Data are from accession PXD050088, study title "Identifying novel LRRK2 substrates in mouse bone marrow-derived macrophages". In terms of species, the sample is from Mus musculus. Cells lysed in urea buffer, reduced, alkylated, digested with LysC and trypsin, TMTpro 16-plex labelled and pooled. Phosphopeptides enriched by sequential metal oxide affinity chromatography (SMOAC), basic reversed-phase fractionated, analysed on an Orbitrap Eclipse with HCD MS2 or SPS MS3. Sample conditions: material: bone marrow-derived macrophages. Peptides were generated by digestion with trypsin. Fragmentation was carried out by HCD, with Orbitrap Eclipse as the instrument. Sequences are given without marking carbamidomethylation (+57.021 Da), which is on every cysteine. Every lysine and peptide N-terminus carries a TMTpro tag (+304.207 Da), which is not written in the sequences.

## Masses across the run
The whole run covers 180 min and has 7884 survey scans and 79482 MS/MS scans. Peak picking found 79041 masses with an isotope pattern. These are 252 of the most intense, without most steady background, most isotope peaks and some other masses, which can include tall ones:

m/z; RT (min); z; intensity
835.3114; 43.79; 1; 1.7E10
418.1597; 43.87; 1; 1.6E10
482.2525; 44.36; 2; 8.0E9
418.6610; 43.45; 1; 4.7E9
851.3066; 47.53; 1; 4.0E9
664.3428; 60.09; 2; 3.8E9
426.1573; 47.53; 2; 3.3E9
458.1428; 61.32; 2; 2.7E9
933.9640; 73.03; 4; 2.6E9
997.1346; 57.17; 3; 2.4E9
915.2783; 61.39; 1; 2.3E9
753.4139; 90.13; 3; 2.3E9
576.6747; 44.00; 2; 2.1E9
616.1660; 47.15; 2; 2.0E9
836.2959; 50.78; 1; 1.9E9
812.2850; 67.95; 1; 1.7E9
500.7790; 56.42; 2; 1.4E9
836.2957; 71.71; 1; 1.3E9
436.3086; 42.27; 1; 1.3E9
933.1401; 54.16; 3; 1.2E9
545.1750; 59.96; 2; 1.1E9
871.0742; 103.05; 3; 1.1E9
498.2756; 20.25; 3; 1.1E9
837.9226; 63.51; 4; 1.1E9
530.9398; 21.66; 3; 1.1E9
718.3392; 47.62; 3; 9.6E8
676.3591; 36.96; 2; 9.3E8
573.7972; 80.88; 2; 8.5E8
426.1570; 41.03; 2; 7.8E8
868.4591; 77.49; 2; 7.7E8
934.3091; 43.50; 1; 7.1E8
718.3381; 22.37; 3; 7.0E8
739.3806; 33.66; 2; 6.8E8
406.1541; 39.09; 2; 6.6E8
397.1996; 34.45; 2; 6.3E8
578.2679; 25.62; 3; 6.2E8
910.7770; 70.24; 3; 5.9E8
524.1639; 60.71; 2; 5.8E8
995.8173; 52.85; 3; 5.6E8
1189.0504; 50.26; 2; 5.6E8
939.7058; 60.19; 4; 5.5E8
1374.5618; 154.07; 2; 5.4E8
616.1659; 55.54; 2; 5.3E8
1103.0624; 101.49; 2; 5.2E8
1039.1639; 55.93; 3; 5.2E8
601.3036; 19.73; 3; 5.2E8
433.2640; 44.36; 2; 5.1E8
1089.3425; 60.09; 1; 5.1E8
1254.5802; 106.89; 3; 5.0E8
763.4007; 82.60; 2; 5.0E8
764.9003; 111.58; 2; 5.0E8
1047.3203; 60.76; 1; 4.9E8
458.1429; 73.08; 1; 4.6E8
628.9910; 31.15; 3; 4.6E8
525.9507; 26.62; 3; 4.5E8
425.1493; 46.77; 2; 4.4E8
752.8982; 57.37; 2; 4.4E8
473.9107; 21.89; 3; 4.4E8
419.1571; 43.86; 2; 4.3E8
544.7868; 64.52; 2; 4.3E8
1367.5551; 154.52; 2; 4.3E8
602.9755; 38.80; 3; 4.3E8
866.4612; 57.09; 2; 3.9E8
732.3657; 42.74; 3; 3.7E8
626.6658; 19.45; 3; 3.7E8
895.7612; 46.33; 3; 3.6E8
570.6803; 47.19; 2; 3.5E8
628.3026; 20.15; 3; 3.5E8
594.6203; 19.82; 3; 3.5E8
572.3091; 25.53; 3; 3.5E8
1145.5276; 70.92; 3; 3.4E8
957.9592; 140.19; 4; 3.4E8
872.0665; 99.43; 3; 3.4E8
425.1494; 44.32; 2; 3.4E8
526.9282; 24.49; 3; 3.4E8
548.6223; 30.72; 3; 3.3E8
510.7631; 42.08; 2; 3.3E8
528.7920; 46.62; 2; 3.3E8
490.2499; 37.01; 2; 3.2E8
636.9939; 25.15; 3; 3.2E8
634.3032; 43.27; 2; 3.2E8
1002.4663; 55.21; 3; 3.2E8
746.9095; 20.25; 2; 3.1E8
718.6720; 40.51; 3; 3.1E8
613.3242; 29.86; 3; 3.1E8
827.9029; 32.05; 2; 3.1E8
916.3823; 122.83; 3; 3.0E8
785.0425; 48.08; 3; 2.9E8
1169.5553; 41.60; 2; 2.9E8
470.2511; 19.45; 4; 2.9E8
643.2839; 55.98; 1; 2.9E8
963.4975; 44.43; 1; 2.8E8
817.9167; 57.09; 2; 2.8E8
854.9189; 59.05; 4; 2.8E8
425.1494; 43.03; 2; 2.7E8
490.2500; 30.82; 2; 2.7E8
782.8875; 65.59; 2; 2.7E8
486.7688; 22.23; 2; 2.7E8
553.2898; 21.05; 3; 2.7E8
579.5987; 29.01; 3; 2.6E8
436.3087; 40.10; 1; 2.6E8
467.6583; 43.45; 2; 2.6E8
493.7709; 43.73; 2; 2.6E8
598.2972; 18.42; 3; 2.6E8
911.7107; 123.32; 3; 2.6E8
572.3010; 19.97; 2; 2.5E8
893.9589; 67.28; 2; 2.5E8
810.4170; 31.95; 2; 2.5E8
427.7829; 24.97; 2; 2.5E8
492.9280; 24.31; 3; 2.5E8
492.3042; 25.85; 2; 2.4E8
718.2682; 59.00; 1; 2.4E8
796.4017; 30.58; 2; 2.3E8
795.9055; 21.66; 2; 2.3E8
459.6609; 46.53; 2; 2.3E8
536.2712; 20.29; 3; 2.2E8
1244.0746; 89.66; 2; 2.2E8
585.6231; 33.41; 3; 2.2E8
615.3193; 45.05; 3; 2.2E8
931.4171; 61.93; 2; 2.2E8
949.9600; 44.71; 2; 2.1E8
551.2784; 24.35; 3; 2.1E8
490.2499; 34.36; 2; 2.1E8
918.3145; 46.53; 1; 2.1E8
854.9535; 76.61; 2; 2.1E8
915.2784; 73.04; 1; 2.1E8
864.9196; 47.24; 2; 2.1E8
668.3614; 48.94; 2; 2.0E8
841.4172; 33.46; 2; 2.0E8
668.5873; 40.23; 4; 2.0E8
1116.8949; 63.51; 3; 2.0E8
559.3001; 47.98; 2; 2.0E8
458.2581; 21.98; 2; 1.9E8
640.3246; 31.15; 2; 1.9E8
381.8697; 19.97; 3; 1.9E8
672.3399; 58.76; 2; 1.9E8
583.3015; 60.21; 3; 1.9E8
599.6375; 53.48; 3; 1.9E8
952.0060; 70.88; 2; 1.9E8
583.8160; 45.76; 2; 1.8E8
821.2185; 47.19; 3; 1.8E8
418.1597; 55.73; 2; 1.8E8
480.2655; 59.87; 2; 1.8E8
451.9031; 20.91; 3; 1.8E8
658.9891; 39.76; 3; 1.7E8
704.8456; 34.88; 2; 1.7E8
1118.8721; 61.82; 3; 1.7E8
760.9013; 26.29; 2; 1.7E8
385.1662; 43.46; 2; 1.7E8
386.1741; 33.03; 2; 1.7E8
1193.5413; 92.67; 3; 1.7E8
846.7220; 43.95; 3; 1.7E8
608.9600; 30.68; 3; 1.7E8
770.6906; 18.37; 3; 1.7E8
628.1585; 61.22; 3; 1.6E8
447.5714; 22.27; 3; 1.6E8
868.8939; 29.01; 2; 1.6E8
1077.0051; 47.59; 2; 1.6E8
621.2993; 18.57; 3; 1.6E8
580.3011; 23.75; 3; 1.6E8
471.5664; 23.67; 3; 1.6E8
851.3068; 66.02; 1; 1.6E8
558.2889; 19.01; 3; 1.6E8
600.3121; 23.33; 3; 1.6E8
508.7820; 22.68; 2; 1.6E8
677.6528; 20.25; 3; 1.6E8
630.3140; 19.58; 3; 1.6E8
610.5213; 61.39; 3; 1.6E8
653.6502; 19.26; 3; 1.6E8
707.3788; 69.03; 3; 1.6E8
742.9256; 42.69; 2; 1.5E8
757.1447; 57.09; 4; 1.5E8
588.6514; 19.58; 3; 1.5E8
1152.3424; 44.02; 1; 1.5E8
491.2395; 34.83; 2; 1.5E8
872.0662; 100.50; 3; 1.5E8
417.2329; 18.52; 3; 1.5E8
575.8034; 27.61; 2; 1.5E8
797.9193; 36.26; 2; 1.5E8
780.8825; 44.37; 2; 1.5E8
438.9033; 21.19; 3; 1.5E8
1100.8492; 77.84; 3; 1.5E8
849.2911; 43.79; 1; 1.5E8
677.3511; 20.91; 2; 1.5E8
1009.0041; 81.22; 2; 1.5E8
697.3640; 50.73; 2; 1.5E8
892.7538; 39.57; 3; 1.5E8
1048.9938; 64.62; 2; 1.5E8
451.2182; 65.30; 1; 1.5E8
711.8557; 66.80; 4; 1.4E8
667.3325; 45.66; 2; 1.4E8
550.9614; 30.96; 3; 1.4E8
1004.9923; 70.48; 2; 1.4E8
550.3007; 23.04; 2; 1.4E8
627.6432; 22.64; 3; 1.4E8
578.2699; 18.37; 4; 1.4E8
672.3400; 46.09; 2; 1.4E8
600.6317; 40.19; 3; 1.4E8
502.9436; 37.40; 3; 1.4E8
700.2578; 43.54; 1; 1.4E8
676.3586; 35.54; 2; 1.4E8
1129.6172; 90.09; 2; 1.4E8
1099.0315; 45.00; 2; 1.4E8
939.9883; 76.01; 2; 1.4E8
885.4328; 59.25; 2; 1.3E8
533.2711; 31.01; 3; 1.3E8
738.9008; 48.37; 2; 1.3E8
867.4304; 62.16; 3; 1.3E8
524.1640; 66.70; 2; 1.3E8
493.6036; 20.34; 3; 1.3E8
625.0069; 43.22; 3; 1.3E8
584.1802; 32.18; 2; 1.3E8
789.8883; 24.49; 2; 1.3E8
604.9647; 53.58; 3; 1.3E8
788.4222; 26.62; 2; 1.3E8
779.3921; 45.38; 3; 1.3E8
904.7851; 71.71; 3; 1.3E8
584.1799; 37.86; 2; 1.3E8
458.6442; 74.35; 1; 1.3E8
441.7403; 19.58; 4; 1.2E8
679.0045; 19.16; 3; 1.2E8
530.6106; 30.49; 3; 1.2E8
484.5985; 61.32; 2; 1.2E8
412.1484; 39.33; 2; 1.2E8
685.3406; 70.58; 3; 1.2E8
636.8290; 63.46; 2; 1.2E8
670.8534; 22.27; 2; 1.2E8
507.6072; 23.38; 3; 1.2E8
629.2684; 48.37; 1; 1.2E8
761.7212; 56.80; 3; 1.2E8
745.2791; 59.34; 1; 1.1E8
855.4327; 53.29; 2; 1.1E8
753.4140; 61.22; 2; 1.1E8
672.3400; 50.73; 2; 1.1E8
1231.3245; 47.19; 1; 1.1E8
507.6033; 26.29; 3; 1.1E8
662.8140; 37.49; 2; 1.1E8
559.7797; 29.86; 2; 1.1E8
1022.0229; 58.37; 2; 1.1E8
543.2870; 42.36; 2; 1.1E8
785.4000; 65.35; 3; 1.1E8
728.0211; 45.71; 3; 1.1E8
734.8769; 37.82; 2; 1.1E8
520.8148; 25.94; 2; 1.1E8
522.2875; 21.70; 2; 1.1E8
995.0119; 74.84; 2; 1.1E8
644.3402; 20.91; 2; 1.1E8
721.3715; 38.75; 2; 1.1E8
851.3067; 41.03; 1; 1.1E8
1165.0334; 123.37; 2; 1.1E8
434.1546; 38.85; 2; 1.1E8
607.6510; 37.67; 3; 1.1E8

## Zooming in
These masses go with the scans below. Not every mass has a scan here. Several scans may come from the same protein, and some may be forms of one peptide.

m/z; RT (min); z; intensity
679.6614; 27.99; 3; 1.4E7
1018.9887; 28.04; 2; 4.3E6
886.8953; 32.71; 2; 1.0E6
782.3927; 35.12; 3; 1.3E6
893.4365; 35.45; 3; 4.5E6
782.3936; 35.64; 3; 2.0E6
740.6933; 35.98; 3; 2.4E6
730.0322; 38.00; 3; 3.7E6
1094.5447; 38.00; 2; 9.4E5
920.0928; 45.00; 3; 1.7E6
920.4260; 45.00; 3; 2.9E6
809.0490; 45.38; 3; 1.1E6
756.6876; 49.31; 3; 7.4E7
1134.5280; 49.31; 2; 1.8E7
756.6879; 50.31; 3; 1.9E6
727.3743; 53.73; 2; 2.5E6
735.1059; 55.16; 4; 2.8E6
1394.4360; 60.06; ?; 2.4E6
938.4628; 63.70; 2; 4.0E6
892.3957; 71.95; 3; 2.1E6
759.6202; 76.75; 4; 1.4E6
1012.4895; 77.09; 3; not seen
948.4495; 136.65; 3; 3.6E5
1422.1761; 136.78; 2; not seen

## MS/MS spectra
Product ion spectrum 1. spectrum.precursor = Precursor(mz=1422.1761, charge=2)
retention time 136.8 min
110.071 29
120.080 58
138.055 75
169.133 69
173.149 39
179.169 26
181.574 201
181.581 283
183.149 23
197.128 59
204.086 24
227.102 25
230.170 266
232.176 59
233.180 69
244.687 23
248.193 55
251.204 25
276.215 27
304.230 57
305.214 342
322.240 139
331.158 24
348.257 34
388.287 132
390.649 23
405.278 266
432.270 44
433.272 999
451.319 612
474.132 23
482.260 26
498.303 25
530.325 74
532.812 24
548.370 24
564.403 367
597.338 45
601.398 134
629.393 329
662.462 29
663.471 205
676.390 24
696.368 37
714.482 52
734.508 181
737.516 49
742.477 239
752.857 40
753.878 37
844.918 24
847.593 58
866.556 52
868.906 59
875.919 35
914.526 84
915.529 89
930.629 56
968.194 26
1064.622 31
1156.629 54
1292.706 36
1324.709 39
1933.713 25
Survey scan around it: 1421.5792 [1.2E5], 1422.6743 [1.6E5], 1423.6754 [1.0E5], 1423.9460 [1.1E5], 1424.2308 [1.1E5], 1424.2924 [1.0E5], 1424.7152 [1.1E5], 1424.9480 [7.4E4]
Putative peptide: QPVIGDQNS[Phospho]DS[Phospho]DEM[Oxidation]LAVLK (prob. 99%)
From: Transcriptional regulator ATRX (Atrx, Q61687)
Ion assignments: {"PV-CO internal": 169.133, "PV internal": 197.128, "tag ion": 305.214, "a1": 405.278, "b1": 433.272, "y1": 451.319, "PVIGD internal": 482.260, "b2": 530.325, "y2": 564.403, "a3": 601.398, "b3": 629.393, "y3": 663.471, "a4": 714.482, "y4": 734.508, "b4": 742.477, "y5": 847.593, "b6": 914.526, "b6 isotope": 915.529, "y6-CH4SO": 930.629, "b8": 1156.629}

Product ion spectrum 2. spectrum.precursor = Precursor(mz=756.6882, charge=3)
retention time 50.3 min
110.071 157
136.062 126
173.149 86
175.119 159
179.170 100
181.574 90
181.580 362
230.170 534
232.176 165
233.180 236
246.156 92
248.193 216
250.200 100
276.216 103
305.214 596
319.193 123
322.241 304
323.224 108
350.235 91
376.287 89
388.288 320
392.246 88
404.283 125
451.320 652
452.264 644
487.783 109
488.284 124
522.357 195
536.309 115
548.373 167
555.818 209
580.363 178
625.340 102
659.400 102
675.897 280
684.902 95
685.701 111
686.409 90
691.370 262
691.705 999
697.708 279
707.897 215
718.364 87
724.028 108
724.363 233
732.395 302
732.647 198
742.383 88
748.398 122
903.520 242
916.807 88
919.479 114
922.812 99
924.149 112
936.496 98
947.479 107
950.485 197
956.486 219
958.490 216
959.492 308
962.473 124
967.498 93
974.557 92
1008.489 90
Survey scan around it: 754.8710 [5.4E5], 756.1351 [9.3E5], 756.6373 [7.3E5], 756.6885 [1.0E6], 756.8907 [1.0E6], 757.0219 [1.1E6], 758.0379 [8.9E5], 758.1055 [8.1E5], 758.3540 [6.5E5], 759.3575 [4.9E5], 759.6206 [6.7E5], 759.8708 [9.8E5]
Putative peptide: KEEDS[Phospho]S[Phospho]EDEK (prob. 90%)
From: Transcriptional regulator ATRX (Atrx, Q61687)
Ion assignments: {"tag ion": 305.214, "y1": 451.320, "b4++": 555.818, "y2": 580.363, "p-H3PO4+++": 724.028, "p-H3PO4+++ isotope": 724.363}

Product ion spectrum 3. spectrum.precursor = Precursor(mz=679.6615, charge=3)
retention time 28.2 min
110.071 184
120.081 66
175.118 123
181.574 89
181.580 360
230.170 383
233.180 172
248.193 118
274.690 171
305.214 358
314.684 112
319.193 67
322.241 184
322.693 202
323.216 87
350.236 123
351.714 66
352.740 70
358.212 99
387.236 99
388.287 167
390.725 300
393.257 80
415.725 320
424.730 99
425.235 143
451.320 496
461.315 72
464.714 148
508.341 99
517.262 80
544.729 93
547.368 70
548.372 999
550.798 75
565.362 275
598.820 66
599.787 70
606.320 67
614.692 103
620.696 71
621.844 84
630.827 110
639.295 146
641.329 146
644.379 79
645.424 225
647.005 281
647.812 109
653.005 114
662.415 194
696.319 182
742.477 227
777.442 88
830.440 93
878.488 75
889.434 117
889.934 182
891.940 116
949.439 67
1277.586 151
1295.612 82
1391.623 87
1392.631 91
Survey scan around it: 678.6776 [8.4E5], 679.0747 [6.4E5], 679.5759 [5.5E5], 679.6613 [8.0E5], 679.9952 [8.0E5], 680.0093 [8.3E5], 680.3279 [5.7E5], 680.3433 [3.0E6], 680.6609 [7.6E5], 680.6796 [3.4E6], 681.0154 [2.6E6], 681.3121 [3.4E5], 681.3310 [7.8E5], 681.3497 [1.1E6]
Putative peptide: RNS[Phospho]ADCATDNPK (prob. 99%)
From: Transcriptional regulator ATRX (Atrx, Q61687)
Ion assignments: {"y2++": 274.690, "tag ion": 305.214, "b3-H3PO4++": 322.693, "b4-H3PO4++": 358.212, "b5-H3PO4++": 415.725, "y1": 451.320, "b1": 461.315, "b5++": 464.714, "b6++": 544.729, "a2": 547.368, "y2": 548.372, "b9-H3PO4++": 639.295, "b3-H3PO4": 644.379, "p-H3PO4+++": 647.005, "y3": 662.415, "b10-H3PO4++": 696.319, "y4": 777.442, "b5-H3PO4": 830.440, "y5": 878.488, "b9-H3PO4": 1277.586, "y9": 1295.612, "b10-H3PO4": 1391.623, "b10-H3PO4 isotope": 1392.631}

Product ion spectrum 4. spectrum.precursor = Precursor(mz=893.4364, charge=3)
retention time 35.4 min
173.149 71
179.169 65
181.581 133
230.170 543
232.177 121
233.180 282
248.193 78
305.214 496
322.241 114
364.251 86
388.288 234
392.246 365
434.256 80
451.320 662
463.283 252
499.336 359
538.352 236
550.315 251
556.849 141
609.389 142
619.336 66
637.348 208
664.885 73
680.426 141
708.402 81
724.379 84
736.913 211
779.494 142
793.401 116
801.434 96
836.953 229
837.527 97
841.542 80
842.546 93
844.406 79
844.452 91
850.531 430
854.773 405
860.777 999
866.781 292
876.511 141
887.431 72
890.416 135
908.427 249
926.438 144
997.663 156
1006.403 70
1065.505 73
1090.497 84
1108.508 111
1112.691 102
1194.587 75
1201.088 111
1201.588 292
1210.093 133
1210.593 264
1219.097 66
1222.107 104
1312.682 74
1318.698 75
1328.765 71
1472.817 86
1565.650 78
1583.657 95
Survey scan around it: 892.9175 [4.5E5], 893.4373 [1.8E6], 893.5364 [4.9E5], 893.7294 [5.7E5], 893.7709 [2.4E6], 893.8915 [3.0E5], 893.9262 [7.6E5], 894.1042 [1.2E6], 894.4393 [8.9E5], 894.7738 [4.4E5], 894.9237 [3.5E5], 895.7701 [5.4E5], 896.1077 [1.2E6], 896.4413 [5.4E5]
Putative peptide: SASSSS[Phospho]DAEGSSEDNKK (prob. 95%); SASSS[Phospho]SDAEGSSEDNKK (prob. 5%)
From: Transcriptional regulator ATRX (Atrx, Q61687)
Ion assignments for the first candidate: {"tag ion": 305.214, "a1": 364.251, "b1": 392.246, "y1": 451.320, "b2": 463.283, "y3++": 499.336, "b3": 550.315, "y4++": 556.849, "b4-H2O": 619.336, "b4": 637.348, "y6++": 664.885, "y7++": 708.402, "b5": 724.379, "y8++": 736.913, "b6-H3PO4": 793.401, "y9++": 801.434, "y10++": 836.953, "p-H3PO4+++": 860.777, "p-H2O+++": 887.431, "b7-H3PO4": 908.427, "y3": 997.663, "b7": 1006.403, "b16-H3PO4++": 1065.505, "y15++": 1108.508, "y4": 1112.691, "y6": 1328.765, "y8": 1472.817, "b14-H3PO4": 1583.657}

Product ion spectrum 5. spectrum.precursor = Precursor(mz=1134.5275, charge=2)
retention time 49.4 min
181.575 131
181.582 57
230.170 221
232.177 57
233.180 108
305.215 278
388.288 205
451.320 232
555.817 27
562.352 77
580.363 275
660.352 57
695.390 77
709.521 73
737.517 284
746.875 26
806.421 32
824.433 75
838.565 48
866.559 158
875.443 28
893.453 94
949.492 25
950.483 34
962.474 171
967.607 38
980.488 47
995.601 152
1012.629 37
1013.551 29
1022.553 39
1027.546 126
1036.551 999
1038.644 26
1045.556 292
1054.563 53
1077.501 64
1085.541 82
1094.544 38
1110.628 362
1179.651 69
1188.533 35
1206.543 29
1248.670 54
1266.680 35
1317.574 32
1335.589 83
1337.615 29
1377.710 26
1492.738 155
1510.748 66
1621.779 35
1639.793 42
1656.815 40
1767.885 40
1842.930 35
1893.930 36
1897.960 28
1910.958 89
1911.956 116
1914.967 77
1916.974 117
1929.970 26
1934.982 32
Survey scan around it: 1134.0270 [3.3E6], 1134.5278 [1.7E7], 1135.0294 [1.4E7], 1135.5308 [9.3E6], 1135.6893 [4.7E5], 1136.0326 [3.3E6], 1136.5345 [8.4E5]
Putative peptide: KEEDS[Phospho]S[Phospho]EDEK (prob. 99%)
From: Transcriptional regulator ATRX (Atrx, Q61687)
Ion assignments: {"tag ion": 305.215, "y1": 451.320, "y2-H2O": 562.352, "y2": 580.363, "y3": 695.390, "a1": 709.521, "b1": 737.517, "y4-H2O": 806.421, "y4": 824.433, "a2": 838.565, "b2": 866.559, "y5-H3PO4": 893.453, "a3": 967.607, "b3": 995.601, "p-H3PO4++": 1085.541, "b4": 1110.628, "b5-H3PO4": 1179.651}

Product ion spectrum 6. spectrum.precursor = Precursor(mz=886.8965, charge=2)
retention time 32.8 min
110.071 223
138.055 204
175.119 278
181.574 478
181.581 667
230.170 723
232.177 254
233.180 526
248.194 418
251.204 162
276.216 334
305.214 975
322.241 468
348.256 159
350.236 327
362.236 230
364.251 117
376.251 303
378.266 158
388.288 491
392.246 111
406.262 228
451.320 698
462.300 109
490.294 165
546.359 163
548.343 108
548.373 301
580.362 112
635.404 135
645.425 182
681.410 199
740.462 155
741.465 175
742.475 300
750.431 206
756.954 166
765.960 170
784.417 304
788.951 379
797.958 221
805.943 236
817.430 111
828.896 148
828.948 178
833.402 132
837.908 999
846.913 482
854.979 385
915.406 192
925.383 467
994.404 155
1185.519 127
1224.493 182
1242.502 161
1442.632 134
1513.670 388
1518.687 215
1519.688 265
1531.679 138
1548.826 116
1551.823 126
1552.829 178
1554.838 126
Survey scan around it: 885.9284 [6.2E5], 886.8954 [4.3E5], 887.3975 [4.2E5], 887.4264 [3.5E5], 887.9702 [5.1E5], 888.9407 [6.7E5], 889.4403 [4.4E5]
Putative peptide: GQCCDS[Phospho]TEK (prob. 98%)
From: Transcriptional regulator ATRX (Atrx, Q61687)
Ion assignments: {"tag ion": 305.214, "b1": 362.236, "y1": 451.320, "a2": 462.300, "b2": 490.294, "y2": 580.362, "y3": 681.410, "y4-H3PO4": 750.431, "p-H3PO4++": 837.908, "b5": 925.383, "b6-H3PO4": 994.404, "y7-H3PO4": 1185.519, "b8-H3PO4": 1224.493}

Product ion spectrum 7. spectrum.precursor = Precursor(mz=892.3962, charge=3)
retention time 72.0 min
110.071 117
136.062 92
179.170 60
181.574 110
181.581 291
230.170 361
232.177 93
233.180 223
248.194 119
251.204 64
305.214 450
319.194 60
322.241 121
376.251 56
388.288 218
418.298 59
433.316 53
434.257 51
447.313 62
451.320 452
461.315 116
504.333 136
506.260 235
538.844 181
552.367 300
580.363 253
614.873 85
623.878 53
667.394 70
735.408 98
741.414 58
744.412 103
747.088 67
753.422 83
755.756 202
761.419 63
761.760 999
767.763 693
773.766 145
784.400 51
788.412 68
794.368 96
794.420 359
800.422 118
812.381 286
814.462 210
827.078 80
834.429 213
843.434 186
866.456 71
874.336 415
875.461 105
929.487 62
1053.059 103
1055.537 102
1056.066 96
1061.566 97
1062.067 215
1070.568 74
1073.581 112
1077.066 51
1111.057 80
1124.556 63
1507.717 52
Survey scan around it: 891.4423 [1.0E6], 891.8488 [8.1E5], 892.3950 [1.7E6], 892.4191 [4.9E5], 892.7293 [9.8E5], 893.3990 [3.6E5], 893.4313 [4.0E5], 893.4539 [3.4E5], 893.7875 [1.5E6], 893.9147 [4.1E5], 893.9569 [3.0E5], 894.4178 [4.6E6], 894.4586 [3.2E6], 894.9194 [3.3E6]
Putative peptide: RKNS[Phospho]T[Phospho]S[Phospho]GS[Phospho]DFDTK (prob. 99%)
From: Transcriptional regulator ATRX (Atrx, Q61687)
Ion assignments: {"tag ion": 305.214, "a1": 433.316, "b2++": 447.313, "y1": 451.320, "b1": 461.315, "b3++": 504.333, "b4-H3PO4++": 538.844, "y2": 552.367, "y3": 667.394, "y4": 814.462, "y5": 929.487, "y7-H3PO4": 1055.537}

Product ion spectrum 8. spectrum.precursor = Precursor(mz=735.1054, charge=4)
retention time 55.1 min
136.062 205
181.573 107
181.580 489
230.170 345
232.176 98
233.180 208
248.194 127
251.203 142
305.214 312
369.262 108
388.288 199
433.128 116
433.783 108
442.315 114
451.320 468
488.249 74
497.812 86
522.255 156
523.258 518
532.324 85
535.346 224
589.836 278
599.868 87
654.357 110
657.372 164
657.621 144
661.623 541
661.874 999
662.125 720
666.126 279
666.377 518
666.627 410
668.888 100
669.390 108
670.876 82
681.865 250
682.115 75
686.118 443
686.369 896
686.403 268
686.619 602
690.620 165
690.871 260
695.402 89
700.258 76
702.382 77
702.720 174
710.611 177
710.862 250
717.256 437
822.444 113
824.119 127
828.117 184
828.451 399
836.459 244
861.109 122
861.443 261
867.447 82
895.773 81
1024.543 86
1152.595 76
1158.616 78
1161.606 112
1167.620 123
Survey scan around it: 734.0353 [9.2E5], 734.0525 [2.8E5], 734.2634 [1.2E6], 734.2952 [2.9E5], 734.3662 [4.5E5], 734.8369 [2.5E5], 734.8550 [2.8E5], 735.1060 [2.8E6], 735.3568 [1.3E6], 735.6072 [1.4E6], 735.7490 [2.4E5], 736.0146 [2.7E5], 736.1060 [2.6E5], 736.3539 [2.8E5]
Putative peptide: KEQS[Phospho]DES[Phospho]S[Phospho]EGEKK (prob. 90%)
From: Transcriptional regulator ATRX (Atrx, Q61687)
Ion assignments: {"tag ion": 305.214, "b1++": 369.262, "b2++": 433.783, "y2++": 442.315, "y1": 451.320, "b3++": 497.812, "b4-H3PO4++": 532.324, "y4++": 535.346, "b5-H3PO4++": 589.836, "y5++": 599.868, "b6-H3PO4++": 654.357, "p-H3PO4++++": 710.611, "p-H3PO4++++ isotope": 710.862, "b4": 1161.606}

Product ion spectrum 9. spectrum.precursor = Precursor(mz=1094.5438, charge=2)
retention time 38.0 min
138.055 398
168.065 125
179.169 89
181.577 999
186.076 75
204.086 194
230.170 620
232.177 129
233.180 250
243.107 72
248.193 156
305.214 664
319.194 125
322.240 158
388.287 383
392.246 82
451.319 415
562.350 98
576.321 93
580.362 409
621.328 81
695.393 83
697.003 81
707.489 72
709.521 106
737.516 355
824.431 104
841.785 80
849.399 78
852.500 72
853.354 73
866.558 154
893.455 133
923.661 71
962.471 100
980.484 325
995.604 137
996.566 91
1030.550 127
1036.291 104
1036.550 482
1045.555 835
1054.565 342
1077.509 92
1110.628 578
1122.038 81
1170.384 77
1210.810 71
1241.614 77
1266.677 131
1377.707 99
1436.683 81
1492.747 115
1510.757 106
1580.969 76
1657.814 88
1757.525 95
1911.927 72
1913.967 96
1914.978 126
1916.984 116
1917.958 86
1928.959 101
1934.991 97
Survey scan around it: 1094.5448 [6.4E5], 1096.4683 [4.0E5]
Compared with scan 5, this peptide measures about 79.97 Da lighter. The peaks in common include scan 5's b1, b2, b3, b4, y1, y2, y3 and y4.
Putative peptide: KEEDSS[Phospho]EDEK (prob. 95%)
From: Transcriptional regulator ATRX (Atrx, Q61687)
Ion assignments: {"tag ion": 305.214, "y1": 451.319, "y2-H2O": 562.350, "y2": 580.362, "y3": 695.393, "a1": 709.521, "b1": 737.516, "y4": 824.431, "b2": 866.558, "y5-H3PO4": 893.455, "y6-H3PO4": 980.484, "b3": 995.604, "p-H3PO4++": 1045.555, "b4": 1110.628, "b6-H3PO4": 1266.677, "b8-H3PO4": 1510.757}

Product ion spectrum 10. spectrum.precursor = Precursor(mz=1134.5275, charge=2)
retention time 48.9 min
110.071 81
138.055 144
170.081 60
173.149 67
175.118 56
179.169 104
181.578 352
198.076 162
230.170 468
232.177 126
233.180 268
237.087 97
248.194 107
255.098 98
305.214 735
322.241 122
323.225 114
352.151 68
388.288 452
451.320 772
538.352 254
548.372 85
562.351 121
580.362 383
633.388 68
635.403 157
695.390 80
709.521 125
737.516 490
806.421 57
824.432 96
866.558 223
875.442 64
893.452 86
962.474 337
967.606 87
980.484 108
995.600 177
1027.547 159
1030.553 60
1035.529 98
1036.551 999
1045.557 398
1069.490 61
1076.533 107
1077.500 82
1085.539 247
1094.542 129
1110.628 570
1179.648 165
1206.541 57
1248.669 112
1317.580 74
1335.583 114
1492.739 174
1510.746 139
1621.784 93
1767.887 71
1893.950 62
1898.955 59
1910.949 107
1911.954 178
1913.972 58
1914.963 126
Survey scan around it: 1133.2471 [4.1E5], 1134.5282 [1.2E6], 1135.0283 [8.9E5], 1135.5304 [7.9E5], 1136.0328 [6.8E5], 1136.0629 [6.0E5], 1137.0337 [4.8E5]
The same precursor as scan 5 and at about the same time. The peaks in common include scan 5's b1, b2, b3, b4, y1, y2, y3 and y4.
Putative peptide: KEEDS[Phospho]S[Phospho]EDEK (prob. 99%)
From: Transcriptional regulator ATRX (Atrx, Q61687)
Ion assignments: {"tag ion": 305.214, "y1": 451.320, "y2-H2O": 562.351, "y2": 580.362, "y3": 695.390, "a1": 709.521, "b1": 737.516, "y4-H2O": 806.421, "y4": 824.432, "b2": 866.558, "y5-H3PO4": 893.452, "a3": 967.606, "b3": 995.600, "p-H3PO4++": 1085.539, "b4": 1110.628, "b5-H3PO4": 1179.648}

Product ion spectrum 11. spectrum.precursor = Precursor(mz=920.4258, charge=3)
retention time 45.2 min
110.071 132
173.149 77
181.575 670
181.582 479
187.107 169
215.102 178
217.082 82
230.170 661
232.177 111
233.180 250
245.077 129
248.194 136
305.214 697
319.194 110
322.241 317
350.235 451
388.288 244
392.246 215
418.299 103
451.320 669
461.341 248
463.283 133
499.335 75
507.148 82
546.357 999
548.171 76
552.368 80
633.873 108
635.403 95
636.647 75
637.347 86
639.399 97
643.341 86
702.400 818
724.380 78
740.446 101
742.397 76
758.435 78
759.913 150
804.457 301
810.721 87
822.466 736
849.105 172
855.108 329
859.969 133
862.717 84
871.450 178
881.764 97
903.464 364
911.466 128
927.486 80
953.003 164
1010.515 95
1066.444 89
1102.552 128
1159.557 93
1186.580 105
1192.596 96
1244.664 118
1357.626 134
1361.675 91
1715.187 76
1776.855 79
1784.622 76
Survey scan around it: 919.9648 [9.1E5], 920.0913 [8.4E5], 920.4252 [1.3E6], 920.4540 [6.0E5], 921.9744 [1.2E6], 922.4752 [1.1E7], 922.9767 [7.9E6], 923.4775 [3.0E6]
Putative peptide: SASSSS[Phospho]DAEGSS[Phospho]EDNKK selected as M+1 (prob. 30%); SASSSS[Phospho]DAEGS[Phospho]SEDNKK selected as M+1 (prob. 20%); SASSS[Phospho]S[Phospho]DAEGSSEDNKK selected as M+1 (prob. 5%); something unlisted (prob. 45%)
From: Transcriptional regulator ATRX (Atrx, Q61687), if the peptide is right
Ion assignments for the first candidate: {"tag ion": 305.214, "b1": 392.246, "y1": 451.320, "b2": 463.283, "y3++": 499.335, "b4": 637.347, "b5": 724.380}

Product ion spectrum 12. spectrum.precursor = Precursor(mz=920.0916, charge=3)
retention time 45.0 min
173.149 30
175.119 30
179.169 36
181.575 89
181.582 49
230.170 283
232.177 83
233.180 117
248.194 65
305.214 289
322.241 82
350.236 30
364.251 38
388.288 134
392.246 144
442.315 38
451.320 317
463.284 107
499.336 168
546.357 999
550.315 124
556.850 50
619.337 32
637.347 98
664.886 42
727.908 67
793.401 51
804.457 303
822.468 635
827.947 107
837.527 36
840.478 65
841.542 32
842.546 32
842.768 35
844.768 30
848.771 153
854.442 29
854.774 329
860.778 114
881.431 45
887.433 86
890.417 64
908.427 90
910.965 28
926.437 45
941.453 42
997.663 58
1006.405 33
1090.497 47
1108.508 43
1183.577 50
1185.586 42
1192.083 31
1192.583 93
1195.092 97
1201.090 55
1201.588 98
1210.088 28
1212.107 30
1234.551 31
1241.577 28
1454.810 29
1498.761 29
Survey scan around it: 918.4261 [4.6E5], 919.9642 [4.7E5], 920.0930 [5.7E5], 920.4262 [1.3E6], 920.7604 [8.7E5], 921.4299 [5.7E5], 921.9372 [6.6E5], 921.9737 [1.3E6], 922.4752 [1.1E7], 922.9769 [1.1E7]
Putative peptide: SASSSS[Phospho]DAEGS[Phospho]SEDNKK (prob. 45%); SASSS[Phospho]SDAEGS[Phospho]SEDNKK (prob. 40%); SASSSS[Phospho]DAEGSS[Phospho]EDNKK (prob. 5%)
From: Transcriptional regulator ATRX (Atrx, Q61687)
Ion assignments for the first candidate: {"tag ion": 305.214, "a1": 364.251, "b1": 392.246, "y2++": 442.315, "y1": 451.320, "b2": 463.284, "y3++": 499.336, "b3": 550.315, "y4++": 556.850, "b4-H2O": 619.337, "b4": 637.347, "y6++": 664.886, "y8-H3PO4++": 727.908, "b6-H3PO4": 793.401, "y10-H3PO4++": 827.947, "p-H3PO4+++": 887.433, "b7-H3PO4": 908.427, "y3": 997.663, "b7": 1006.405, "b9-H3PO4": 1108.508, "y8-H3PO4": 1454.810}

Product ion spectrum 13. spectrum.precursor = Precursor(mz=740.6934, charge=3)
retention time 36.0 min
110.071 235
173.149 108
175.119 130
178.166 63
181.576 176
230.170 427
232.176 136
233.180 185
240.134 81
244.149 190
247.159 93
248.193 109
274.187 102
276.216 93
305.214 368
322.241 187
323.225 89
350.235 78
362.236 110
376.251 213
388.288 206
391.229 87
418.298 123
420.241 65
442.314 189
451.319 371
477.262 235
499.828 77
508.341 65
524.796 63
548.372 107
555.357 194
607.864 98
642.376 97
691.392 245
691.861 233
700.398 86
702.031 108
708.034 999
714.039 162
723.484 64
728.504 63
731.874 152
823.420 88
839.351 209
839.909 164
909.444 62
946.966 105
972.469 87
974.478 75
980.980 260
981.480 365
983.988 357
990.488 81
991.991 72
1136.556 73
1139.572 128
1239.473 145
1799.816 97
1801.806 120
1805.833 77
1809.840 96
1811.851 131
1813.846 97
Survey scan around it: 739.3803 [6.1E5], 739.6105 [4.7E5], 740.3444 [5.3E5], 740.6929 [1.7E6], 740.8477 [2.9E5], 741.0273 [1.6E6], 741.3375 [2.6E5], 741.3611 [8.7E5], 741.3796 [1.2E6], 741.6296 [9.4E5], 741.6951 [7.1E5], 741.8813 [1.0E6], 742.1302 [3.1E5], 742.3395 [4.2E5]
Putative peptide: GDSCDS[Phospho]SEDKK (prob. 90%); GDSCDSS[Phospho]EDKK (prob. 10%)
From: Transcriptional regulator ATRX (Atrx, Q61687)
Ion assignments for the first candidate: {"tag ion": 305.214, "b1": 362.236, "y2++": 442.314, "y1": 451.319, "b2": 477.262, "y3++": 499.828, "y5++": 607.864, "y6-H3PO4++": 642.376, "p-H3PO4+++": 708.034, "y9-H3PO4++": 823.420, "b5": 839.351, "b9-H3PO4": 1239.473}

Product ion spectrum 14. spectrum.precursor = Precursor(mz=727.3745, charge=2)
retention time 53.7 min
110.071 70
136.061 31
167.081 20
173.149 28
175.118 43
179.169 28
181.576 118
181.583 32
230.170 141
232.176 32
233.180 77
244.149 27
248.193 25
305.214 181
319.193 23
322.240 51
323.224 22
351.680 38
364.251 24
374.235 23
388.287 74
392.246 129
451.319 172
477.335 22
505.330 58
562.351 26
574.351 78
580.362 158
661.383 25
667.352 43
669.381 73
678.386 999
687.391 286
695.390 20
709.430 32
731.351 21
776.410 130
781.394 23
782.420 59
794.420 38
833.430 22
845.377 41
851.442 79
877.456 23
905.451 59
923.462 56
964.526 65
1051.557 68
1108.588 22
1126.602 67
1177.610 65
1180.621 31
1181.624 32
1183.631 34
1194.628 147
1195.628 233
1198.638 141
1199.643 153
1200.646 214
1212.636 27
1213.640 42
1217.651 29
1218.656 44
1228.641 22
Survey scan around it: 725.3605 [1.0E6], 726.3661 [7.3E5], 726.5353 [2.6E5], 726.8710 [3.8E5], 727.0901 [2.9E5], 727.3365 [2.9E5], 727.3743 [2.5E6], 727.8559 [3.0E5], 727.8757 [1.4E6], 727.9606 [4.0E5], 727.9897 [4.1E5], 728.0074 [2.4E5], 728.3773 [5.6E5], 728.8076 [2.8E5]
Putative peptide: SLS[Phospho]SDEK (prob. 98%)
From: Transcriptional regulator ATRX (Atrx, Q61687)
Ion assignments: {"tag ion": 305.214, "a1": 364.251, "b1": 392.246, "y1": 451.319, "a2": 477.335, "b2": 505.330, "y2-H2O": 562.351, "b3-H3PO4": 574.351, "y2": 580.362, "b4-H3PO4": 661.383, "p-H3PO4++": 678.386, "y3": 695.390, "b5-H3PO4": 776.410, "y4": 782.420, "y5-H3PO4": 851.442, "b6-H3PO4": 905.451, "y6-H3PO4": 964.526}

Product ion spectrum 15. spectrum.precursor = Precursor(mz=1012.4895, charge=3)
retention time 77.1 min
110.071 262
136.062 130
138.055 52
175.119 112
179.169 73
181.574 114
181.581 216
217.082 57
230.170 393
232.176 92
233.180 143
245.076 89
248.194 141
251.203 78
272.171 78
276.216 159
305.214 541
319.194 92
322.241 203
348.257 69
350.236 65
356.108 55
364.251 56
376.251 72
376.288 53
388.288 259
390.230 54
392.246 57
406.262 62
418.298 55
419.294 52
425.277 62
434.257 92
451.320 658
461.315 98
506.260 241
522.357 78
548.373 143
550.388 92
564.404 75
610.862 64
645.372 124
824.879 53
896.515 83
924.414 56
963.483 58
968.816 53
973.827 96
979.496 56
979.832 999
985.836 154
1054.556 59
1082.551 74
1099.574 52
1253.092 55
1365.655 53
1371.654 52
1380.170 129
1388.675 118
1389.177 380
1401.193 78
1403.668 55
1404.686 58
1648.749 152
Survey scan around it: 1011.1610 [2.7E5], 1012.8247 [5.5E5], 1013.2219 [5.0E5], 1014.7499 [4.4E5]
Putative peptide: RQNYSESSNYDS[Phospho]ELEREIK (prob. 90%)
From: Transcriptional regulator ATRX (Atrx, Q61687)
Ion assignments: {"tag ion": 305.214, "y4++": 425.277, "y1": 451.320, "b1": 461.315, "y2": 564.404, "y7++": 610.862, "y8-H3PO4++": 645.372, "b11++": 824.879, "p-H3PO4+++": 979.832, "a6": 1054.556, "b6": 1082.551, "b11": 1648.749}

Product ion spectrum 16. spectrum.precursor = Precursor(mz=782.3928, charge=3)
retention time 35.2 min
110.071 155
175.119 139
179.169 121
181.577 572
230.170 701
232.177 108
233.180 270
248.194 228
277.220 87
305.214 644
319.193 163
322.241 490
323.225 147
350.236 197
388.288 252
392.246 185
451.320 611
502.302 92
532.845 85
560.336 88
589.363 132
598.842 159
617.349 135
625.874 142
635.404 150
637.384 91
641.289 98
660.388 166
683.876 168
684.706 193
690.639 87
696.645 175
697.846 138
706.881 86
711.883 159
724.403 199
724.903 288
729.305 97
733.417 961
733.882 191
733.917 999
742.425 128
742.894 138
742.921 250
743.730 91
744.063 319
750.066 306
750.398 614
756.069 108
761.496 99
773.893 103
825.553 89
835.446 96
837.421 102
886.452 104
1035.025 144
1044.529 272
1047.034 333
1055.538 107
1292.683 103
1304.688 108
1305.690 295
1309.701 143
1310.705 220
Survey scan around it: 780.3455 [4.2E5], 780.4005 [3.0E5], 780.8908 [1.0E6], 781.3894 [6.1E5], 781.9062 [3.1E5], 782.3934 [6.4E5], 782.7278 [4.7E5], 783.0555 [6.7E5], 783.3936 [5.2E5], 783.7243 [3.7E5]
Putative peptide: KEQSDESS[Phospho]EGEK (prob. 85%); something unlisted (prob. 15%)
From: Transcriptional regulator ATRX (Atrx, Q61687)
Ion assignments: {"tag ion": 305.214, "y3++": 319.193, "y1": 451.320, "b5++": 598.842, "y3": 637.384, "b7++": 706.881, "y5-H3PO4": 835.446}

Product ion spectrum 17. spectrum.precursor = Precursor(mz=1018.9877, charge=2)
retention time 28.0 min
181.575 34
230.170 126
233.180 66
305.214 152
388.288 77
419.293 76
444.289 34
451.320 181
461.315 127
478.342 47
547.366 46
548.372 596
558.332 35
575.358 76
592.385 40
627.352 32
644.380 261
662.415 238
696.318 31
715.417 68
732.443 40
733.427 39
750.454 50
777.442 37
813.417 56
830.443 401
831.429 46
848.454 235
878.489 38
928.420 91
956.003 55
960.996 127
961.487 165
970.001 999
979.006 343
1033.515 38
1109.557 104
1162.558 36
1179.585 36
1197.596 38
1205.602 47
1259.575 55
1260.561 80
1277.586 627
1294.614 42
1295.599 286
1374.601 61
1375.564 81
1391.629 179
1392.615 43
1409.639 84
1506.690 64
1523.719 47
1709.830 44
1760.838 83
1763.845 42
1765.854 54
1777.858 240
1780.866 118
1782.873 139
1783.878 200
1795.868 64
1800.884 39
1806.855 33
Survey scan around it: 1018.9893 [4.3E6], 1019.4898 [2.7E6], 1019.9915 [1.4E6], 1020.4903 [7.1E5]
The same neutral mass as scan 3, at another charge and at about the same time. Shared peaks include that scan's b1, y1, y2, y3, y4 and y5.
Putative peptide: RNS[Phospho]ADCATDNPK (prob. 98%)
From: Transcriptional regulator ATRX (Atrx, Q61687)
Ion assignments: {"tag ion": 305.214, "y1": 451.320, "b1": 461.315, "a2": 547.366, "y2": 548.372, "b2-NH3": 558.332, "b2": 575.358, "b3-H3PO4": 644.380, "y3": 662.415, "b10-H3PO4++": 696.318, "b4-H3PO4": 715.417, "y4": 777.442, "b5-H3PO4": 830.443, "y5": 878.489, "b5": 928.420, "p-H3PO4++": 970.001, "y7": 1109.557, "b8-H3PO4": 1162.558, "b9-H3PO4": 1277.586, "b9": 1375.564, "b10-H3PO4": 1391.629}

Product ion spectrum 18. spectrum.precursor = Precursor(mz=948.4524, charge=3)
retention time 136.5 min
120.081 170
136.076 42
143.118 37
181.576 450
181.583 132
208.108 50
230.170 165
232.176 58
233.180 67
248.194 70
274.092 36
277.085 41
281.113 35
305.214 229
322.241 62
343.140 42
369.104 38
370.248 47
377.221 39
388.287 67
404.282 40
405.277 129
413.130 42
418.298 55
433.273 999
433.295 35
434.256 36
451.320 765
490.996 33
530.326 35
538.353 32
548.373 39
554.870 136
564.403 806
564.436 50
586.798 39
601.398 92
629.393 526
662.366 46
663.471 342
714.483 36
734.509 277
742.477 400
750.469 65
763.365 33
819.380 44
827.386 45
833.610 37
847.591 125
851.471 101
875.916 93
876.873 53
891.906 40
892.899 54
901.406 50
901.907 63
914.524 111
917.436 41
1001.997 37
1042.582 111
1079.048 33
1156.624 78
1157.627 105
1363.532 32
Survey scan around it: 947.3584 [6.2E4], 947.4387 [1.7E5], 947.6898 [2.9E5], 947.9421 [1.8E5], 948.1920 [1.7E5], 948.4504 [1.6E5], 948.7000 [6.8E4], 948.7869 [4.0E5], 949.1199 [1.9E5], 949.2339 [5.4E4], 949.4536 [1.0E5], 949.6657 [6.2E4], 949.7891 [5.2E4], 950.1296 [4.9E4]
The same neutral mass as scan 1, at another charge and at about the same time. The peaks in common include that scan's b4, b6, b8, y1, y2, y3, y4 and y5.
Putative peptide: QPVIGDQNS[Phospho]DS[Phospho]DEM[Oxidation]LAVLK (prob. 99%)
From: Transcriptional regulator ATRX (Atrx, Q61687)
Ion assignments: {"EM[Oxidation] internal": 277.085, "tag ion": 305.214, "a1": 405.277, "b1": 433.273, "y1": 451.320, "b2": 530.326, "y2": 564.403, "a3": 601.398, "b3": 629.393, "y3": 663.471, "a4": 714.483, "y4": 734.509, "b4": 742.477, "y5": 847.591, "b6": 914.524, "b7": 1042.582, "b8": 1156.624, "b8 isotope": 1157.627}

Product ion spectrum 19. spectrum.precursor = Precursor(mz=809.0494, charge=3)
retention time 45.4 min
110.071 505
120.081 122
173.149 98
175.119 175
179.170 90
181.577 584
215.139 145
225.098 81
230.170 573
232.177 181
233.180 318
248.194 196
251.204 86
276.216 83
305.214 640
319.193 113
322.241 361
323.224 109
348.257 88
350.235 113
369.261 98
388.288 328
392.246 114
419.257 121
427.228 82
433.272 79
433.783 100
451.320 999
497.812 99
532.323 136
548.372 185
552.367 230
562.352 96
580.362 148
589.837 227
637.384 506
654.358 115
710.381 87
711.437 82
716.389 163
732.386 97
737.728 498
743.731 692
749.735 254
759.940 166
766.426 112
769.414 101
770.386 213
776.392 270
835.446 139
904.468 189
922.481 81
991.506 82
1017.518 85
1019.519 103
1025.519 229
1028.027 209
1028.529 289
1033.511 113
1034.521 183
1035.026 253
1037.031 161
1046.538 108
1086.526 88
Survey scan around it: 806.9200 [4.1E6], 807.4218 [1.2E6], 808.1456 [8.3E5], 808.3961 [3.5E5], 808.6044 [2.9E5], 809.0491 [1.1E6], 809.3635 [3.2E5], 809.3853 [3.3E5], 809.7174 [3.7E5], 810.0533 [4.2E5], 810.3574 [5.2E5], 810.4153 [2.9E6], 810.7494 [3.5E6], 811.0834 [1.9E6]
Compared with scan 16, the neutral mass is about 79.97 Da heavier. Recurring here: that scan's y1, y3 and y3++.
Putative peptide: KEQS[Phospho]DESS[Phospho]EGEK (prob. 80%); KEQS[Phospho]DES[Phospho]SEGEK (prob. 15%)
From: Transcriptional regulator ATRX (Atrx, Q61687)
Ion assignments for the first candidate: {"tag ion": 305.214, "y3++": 319.193, "b1++": 369.261, "b2++": 433.783, "y1": 451.320, "b3++": 497.812, "b4-H3PO4++": 532.323, "y2-H2O": 562.352, "y2": 580.362, "b5-H3PO4++": 589.837, "y3": 637.384, "b6-H3PO4++": 654.358, "y4": 766.426, "p-H3PO4+++": 776.392, "y5-H3PO4": 835.446, "y6-H3PO4": 922.481}

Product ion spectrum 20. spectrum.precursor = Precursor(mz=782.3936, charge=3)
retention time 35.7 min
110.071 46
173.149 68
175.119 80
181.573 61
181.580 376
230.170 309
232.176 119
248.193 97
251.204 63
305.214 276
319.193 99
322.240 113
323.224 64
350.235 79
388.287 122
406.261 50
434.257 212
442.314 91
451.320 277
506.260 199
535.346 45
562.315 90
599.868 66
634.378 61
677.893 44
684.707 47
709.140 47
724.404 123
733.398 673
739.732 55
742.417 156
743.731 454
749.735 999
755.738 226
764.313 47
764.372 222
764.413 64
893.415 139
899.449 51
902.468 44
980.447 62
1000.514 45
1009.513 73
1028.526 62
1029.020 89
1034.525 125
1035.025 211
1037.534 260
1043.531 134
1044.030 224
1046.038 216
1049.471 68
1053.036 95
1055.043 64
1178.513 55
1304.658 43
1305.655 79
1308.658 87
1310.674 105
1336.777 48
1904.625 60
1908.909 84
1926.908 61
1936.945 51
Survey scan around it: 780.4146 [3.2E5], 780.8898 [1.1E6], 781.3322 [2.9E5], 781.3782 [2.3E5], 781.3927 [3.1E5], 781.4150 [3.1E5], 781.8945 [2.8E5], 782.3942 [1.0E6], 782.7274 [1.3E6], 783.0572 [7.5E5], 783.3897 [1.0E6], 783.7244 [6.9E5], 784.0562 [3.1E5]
Against scan 8, this peptide measures about 592.23 Da lighter. Shared peaks include scan 8's y1, y2++, y4++ and y5++.
Putative peptide: EQSDESS[Phospho]EGEKK (prob. 98%)
From: Transcriptional regulator ATRX (Atrx, Q61687)
Ion assignments: {"tag ion": 305.214, "a1": 406.261, "b1": 434.257, "y2++": 442.314, "y1": 451.320, "y4++": 535.346, "b2": 562.315, "y5++": 599.868, "y6-H3PO4++": 634.378, "y7-H3PO4++": 677.893, "y8-H3PO4++": 742.417, "p-H3PO4+++": 749.735, "b4": 764.372, "b5": 893.415, "b6": 980.447, "b7-H3PO4": 1049.471, "b8-H3PO4": 1178.513}

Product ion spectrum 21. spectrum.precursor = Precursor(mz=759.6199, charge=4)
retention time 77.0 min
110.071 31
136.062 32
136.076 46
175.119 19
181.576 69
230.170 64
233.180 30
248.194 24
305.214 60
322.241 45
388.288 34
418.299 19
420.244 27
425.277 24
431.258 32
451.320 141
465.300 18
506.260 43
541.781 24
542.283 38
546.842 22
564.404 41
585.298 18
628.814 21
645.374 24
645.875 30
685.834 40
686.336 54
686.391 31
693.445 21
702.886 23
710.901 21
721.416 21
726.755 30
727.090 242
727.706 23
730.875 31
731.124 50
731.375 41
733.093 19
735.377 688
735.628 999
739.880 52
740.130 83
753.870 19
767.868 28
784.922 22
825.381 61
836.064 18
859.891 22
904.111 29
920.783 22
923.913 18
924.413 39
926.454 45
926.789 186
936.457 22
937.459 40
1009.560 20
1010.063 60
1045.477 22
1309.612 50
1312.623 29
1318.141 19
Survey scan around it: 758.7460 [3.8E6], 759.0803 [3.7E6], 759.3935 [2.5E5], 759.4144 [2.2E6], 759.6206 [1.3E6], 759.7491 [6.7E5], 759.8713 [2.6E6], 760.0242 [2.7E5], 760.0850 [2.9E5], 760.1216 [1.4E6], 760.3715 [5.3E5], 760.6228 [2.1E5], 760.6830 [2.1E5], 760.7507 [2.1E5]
Same neutral mass as scan 15, at another charge and at about the same time. Shared peaks include scan 15's y1, y2 and y4++.
Putative peptide: RQNYSESSNYDS[Phospho]ELEREIK (prob. 90%)
From: Transcriptional regulator ATRX (Atrx, Q61687)
Ion assignments: {"immonium Y": 136.076, "tag ion": 305.214, "y4++": 425.277, "y1": 451.320, "b6++": 541.781, "y2": 564.404, "b7++": 585.298, "b8++": 628.814, "y8-H3PO4++": 645.374, "y8-H3PO4++ isotope": 645.875, "b9++": 685.834, "b9++ isotope": 686.336, "b3-NH3": 686.391, "y3": 693.445, "y9-H3PO4++": 702.886, "b13-H3PO4++": 923.913, "b13-H3PO4++ isotope": 924.413}

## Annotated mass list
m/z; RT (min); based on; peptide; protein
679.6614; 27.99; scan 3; RNS[Phospho]ADCATDNPK; Atrx
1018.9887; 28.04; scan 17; RNS[Phospho]ADCATDNPK; Atrx
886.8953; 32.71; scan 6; GQCCDS[Phospho]TEK; Atrx
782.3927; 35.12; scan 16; KEQSDESS[Phospho]EGEK; Atrx
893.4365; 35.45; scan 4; SASSSS[Phospho]DAEGSSEDNKK (site uncertain); Atrx
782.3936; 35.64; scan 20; EQSDESS[Phospho]EGEKK; Atrx
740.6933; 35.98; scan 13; GDSCDS[Phospho]SEDKK (site uncertain); Atrx
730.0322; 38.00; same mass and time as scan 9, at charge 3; KEEDSS[Phospho]EDEK; Atrx
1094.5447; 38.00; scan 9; KEEDSS[Phospho]EDEK; Atrx
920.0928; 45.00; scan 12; SASSSS[Phospho]DAEGS[Phospho]SEDNKK (site uncertain); Atrx
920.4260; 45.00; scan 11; SASSSS[Phospho]DAEGSS[Phospho]EDNKK selected as M+1 (only a guess); Atrx, if the peptide is right
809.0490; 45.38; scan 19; KEQS[Phospho]DESS[Phospho]EGEK (site uncertain); Atrx
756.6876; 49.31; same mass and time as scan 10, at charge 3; KEEDS[Phospho]S[Phospho]EDEK; Atrx
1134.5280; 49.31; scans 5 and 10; KEEDS[Phospho]S[Phospho]EDEK; Atrx
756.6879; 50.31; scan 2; KEEDS[Phospho]S[Phospho]EDEK; Atrx
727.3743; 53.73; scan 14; SLS[Phospho]SDEK; Atrx
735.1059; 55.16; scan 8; KEQS[Phospho]DES[Phospho]S[Phospho]EGEKK; Atrx
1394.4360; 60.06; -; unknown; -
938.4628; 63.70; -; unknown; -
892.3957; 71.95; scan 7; RKNS[Phospho]T[Phospho]S[Phospho]GS[Phospho]DFDTK; Atrx
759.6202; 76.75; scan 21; RQNYSESSNYDS[Phospho]ELEREIK; Atrx
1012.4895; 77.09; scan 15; RQNYSESSNYDS[Phospho]ELEREIK; Atrx
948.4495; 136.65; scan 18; QPVIGDQNS[Phospho]DS[Phospho]DEM[Oxidation]LAVLK; Atrx
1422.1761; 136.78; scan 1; QPVIGDQNS[Phospho]DS[Phospho]DEM[Oxidation]LAVLK; Atrx

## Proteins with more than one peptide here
- Scans 1, 2, 3, 4, 5, 6, 7, 8, 9, 10, 12, 13, 14, 15, 16, 17, 18, 19, 20 and 21: 12 peptides of Transcriptional regulator ATRX (Atrx, Q61687). These scans cover residues 689-700, 709-727, 763-775, 790-808, 824-833, 950-962, 1051-1061, 1098-1106, 1130-1146 and 1906-1912 of its 2476 residues. Scan 11 may belong here too.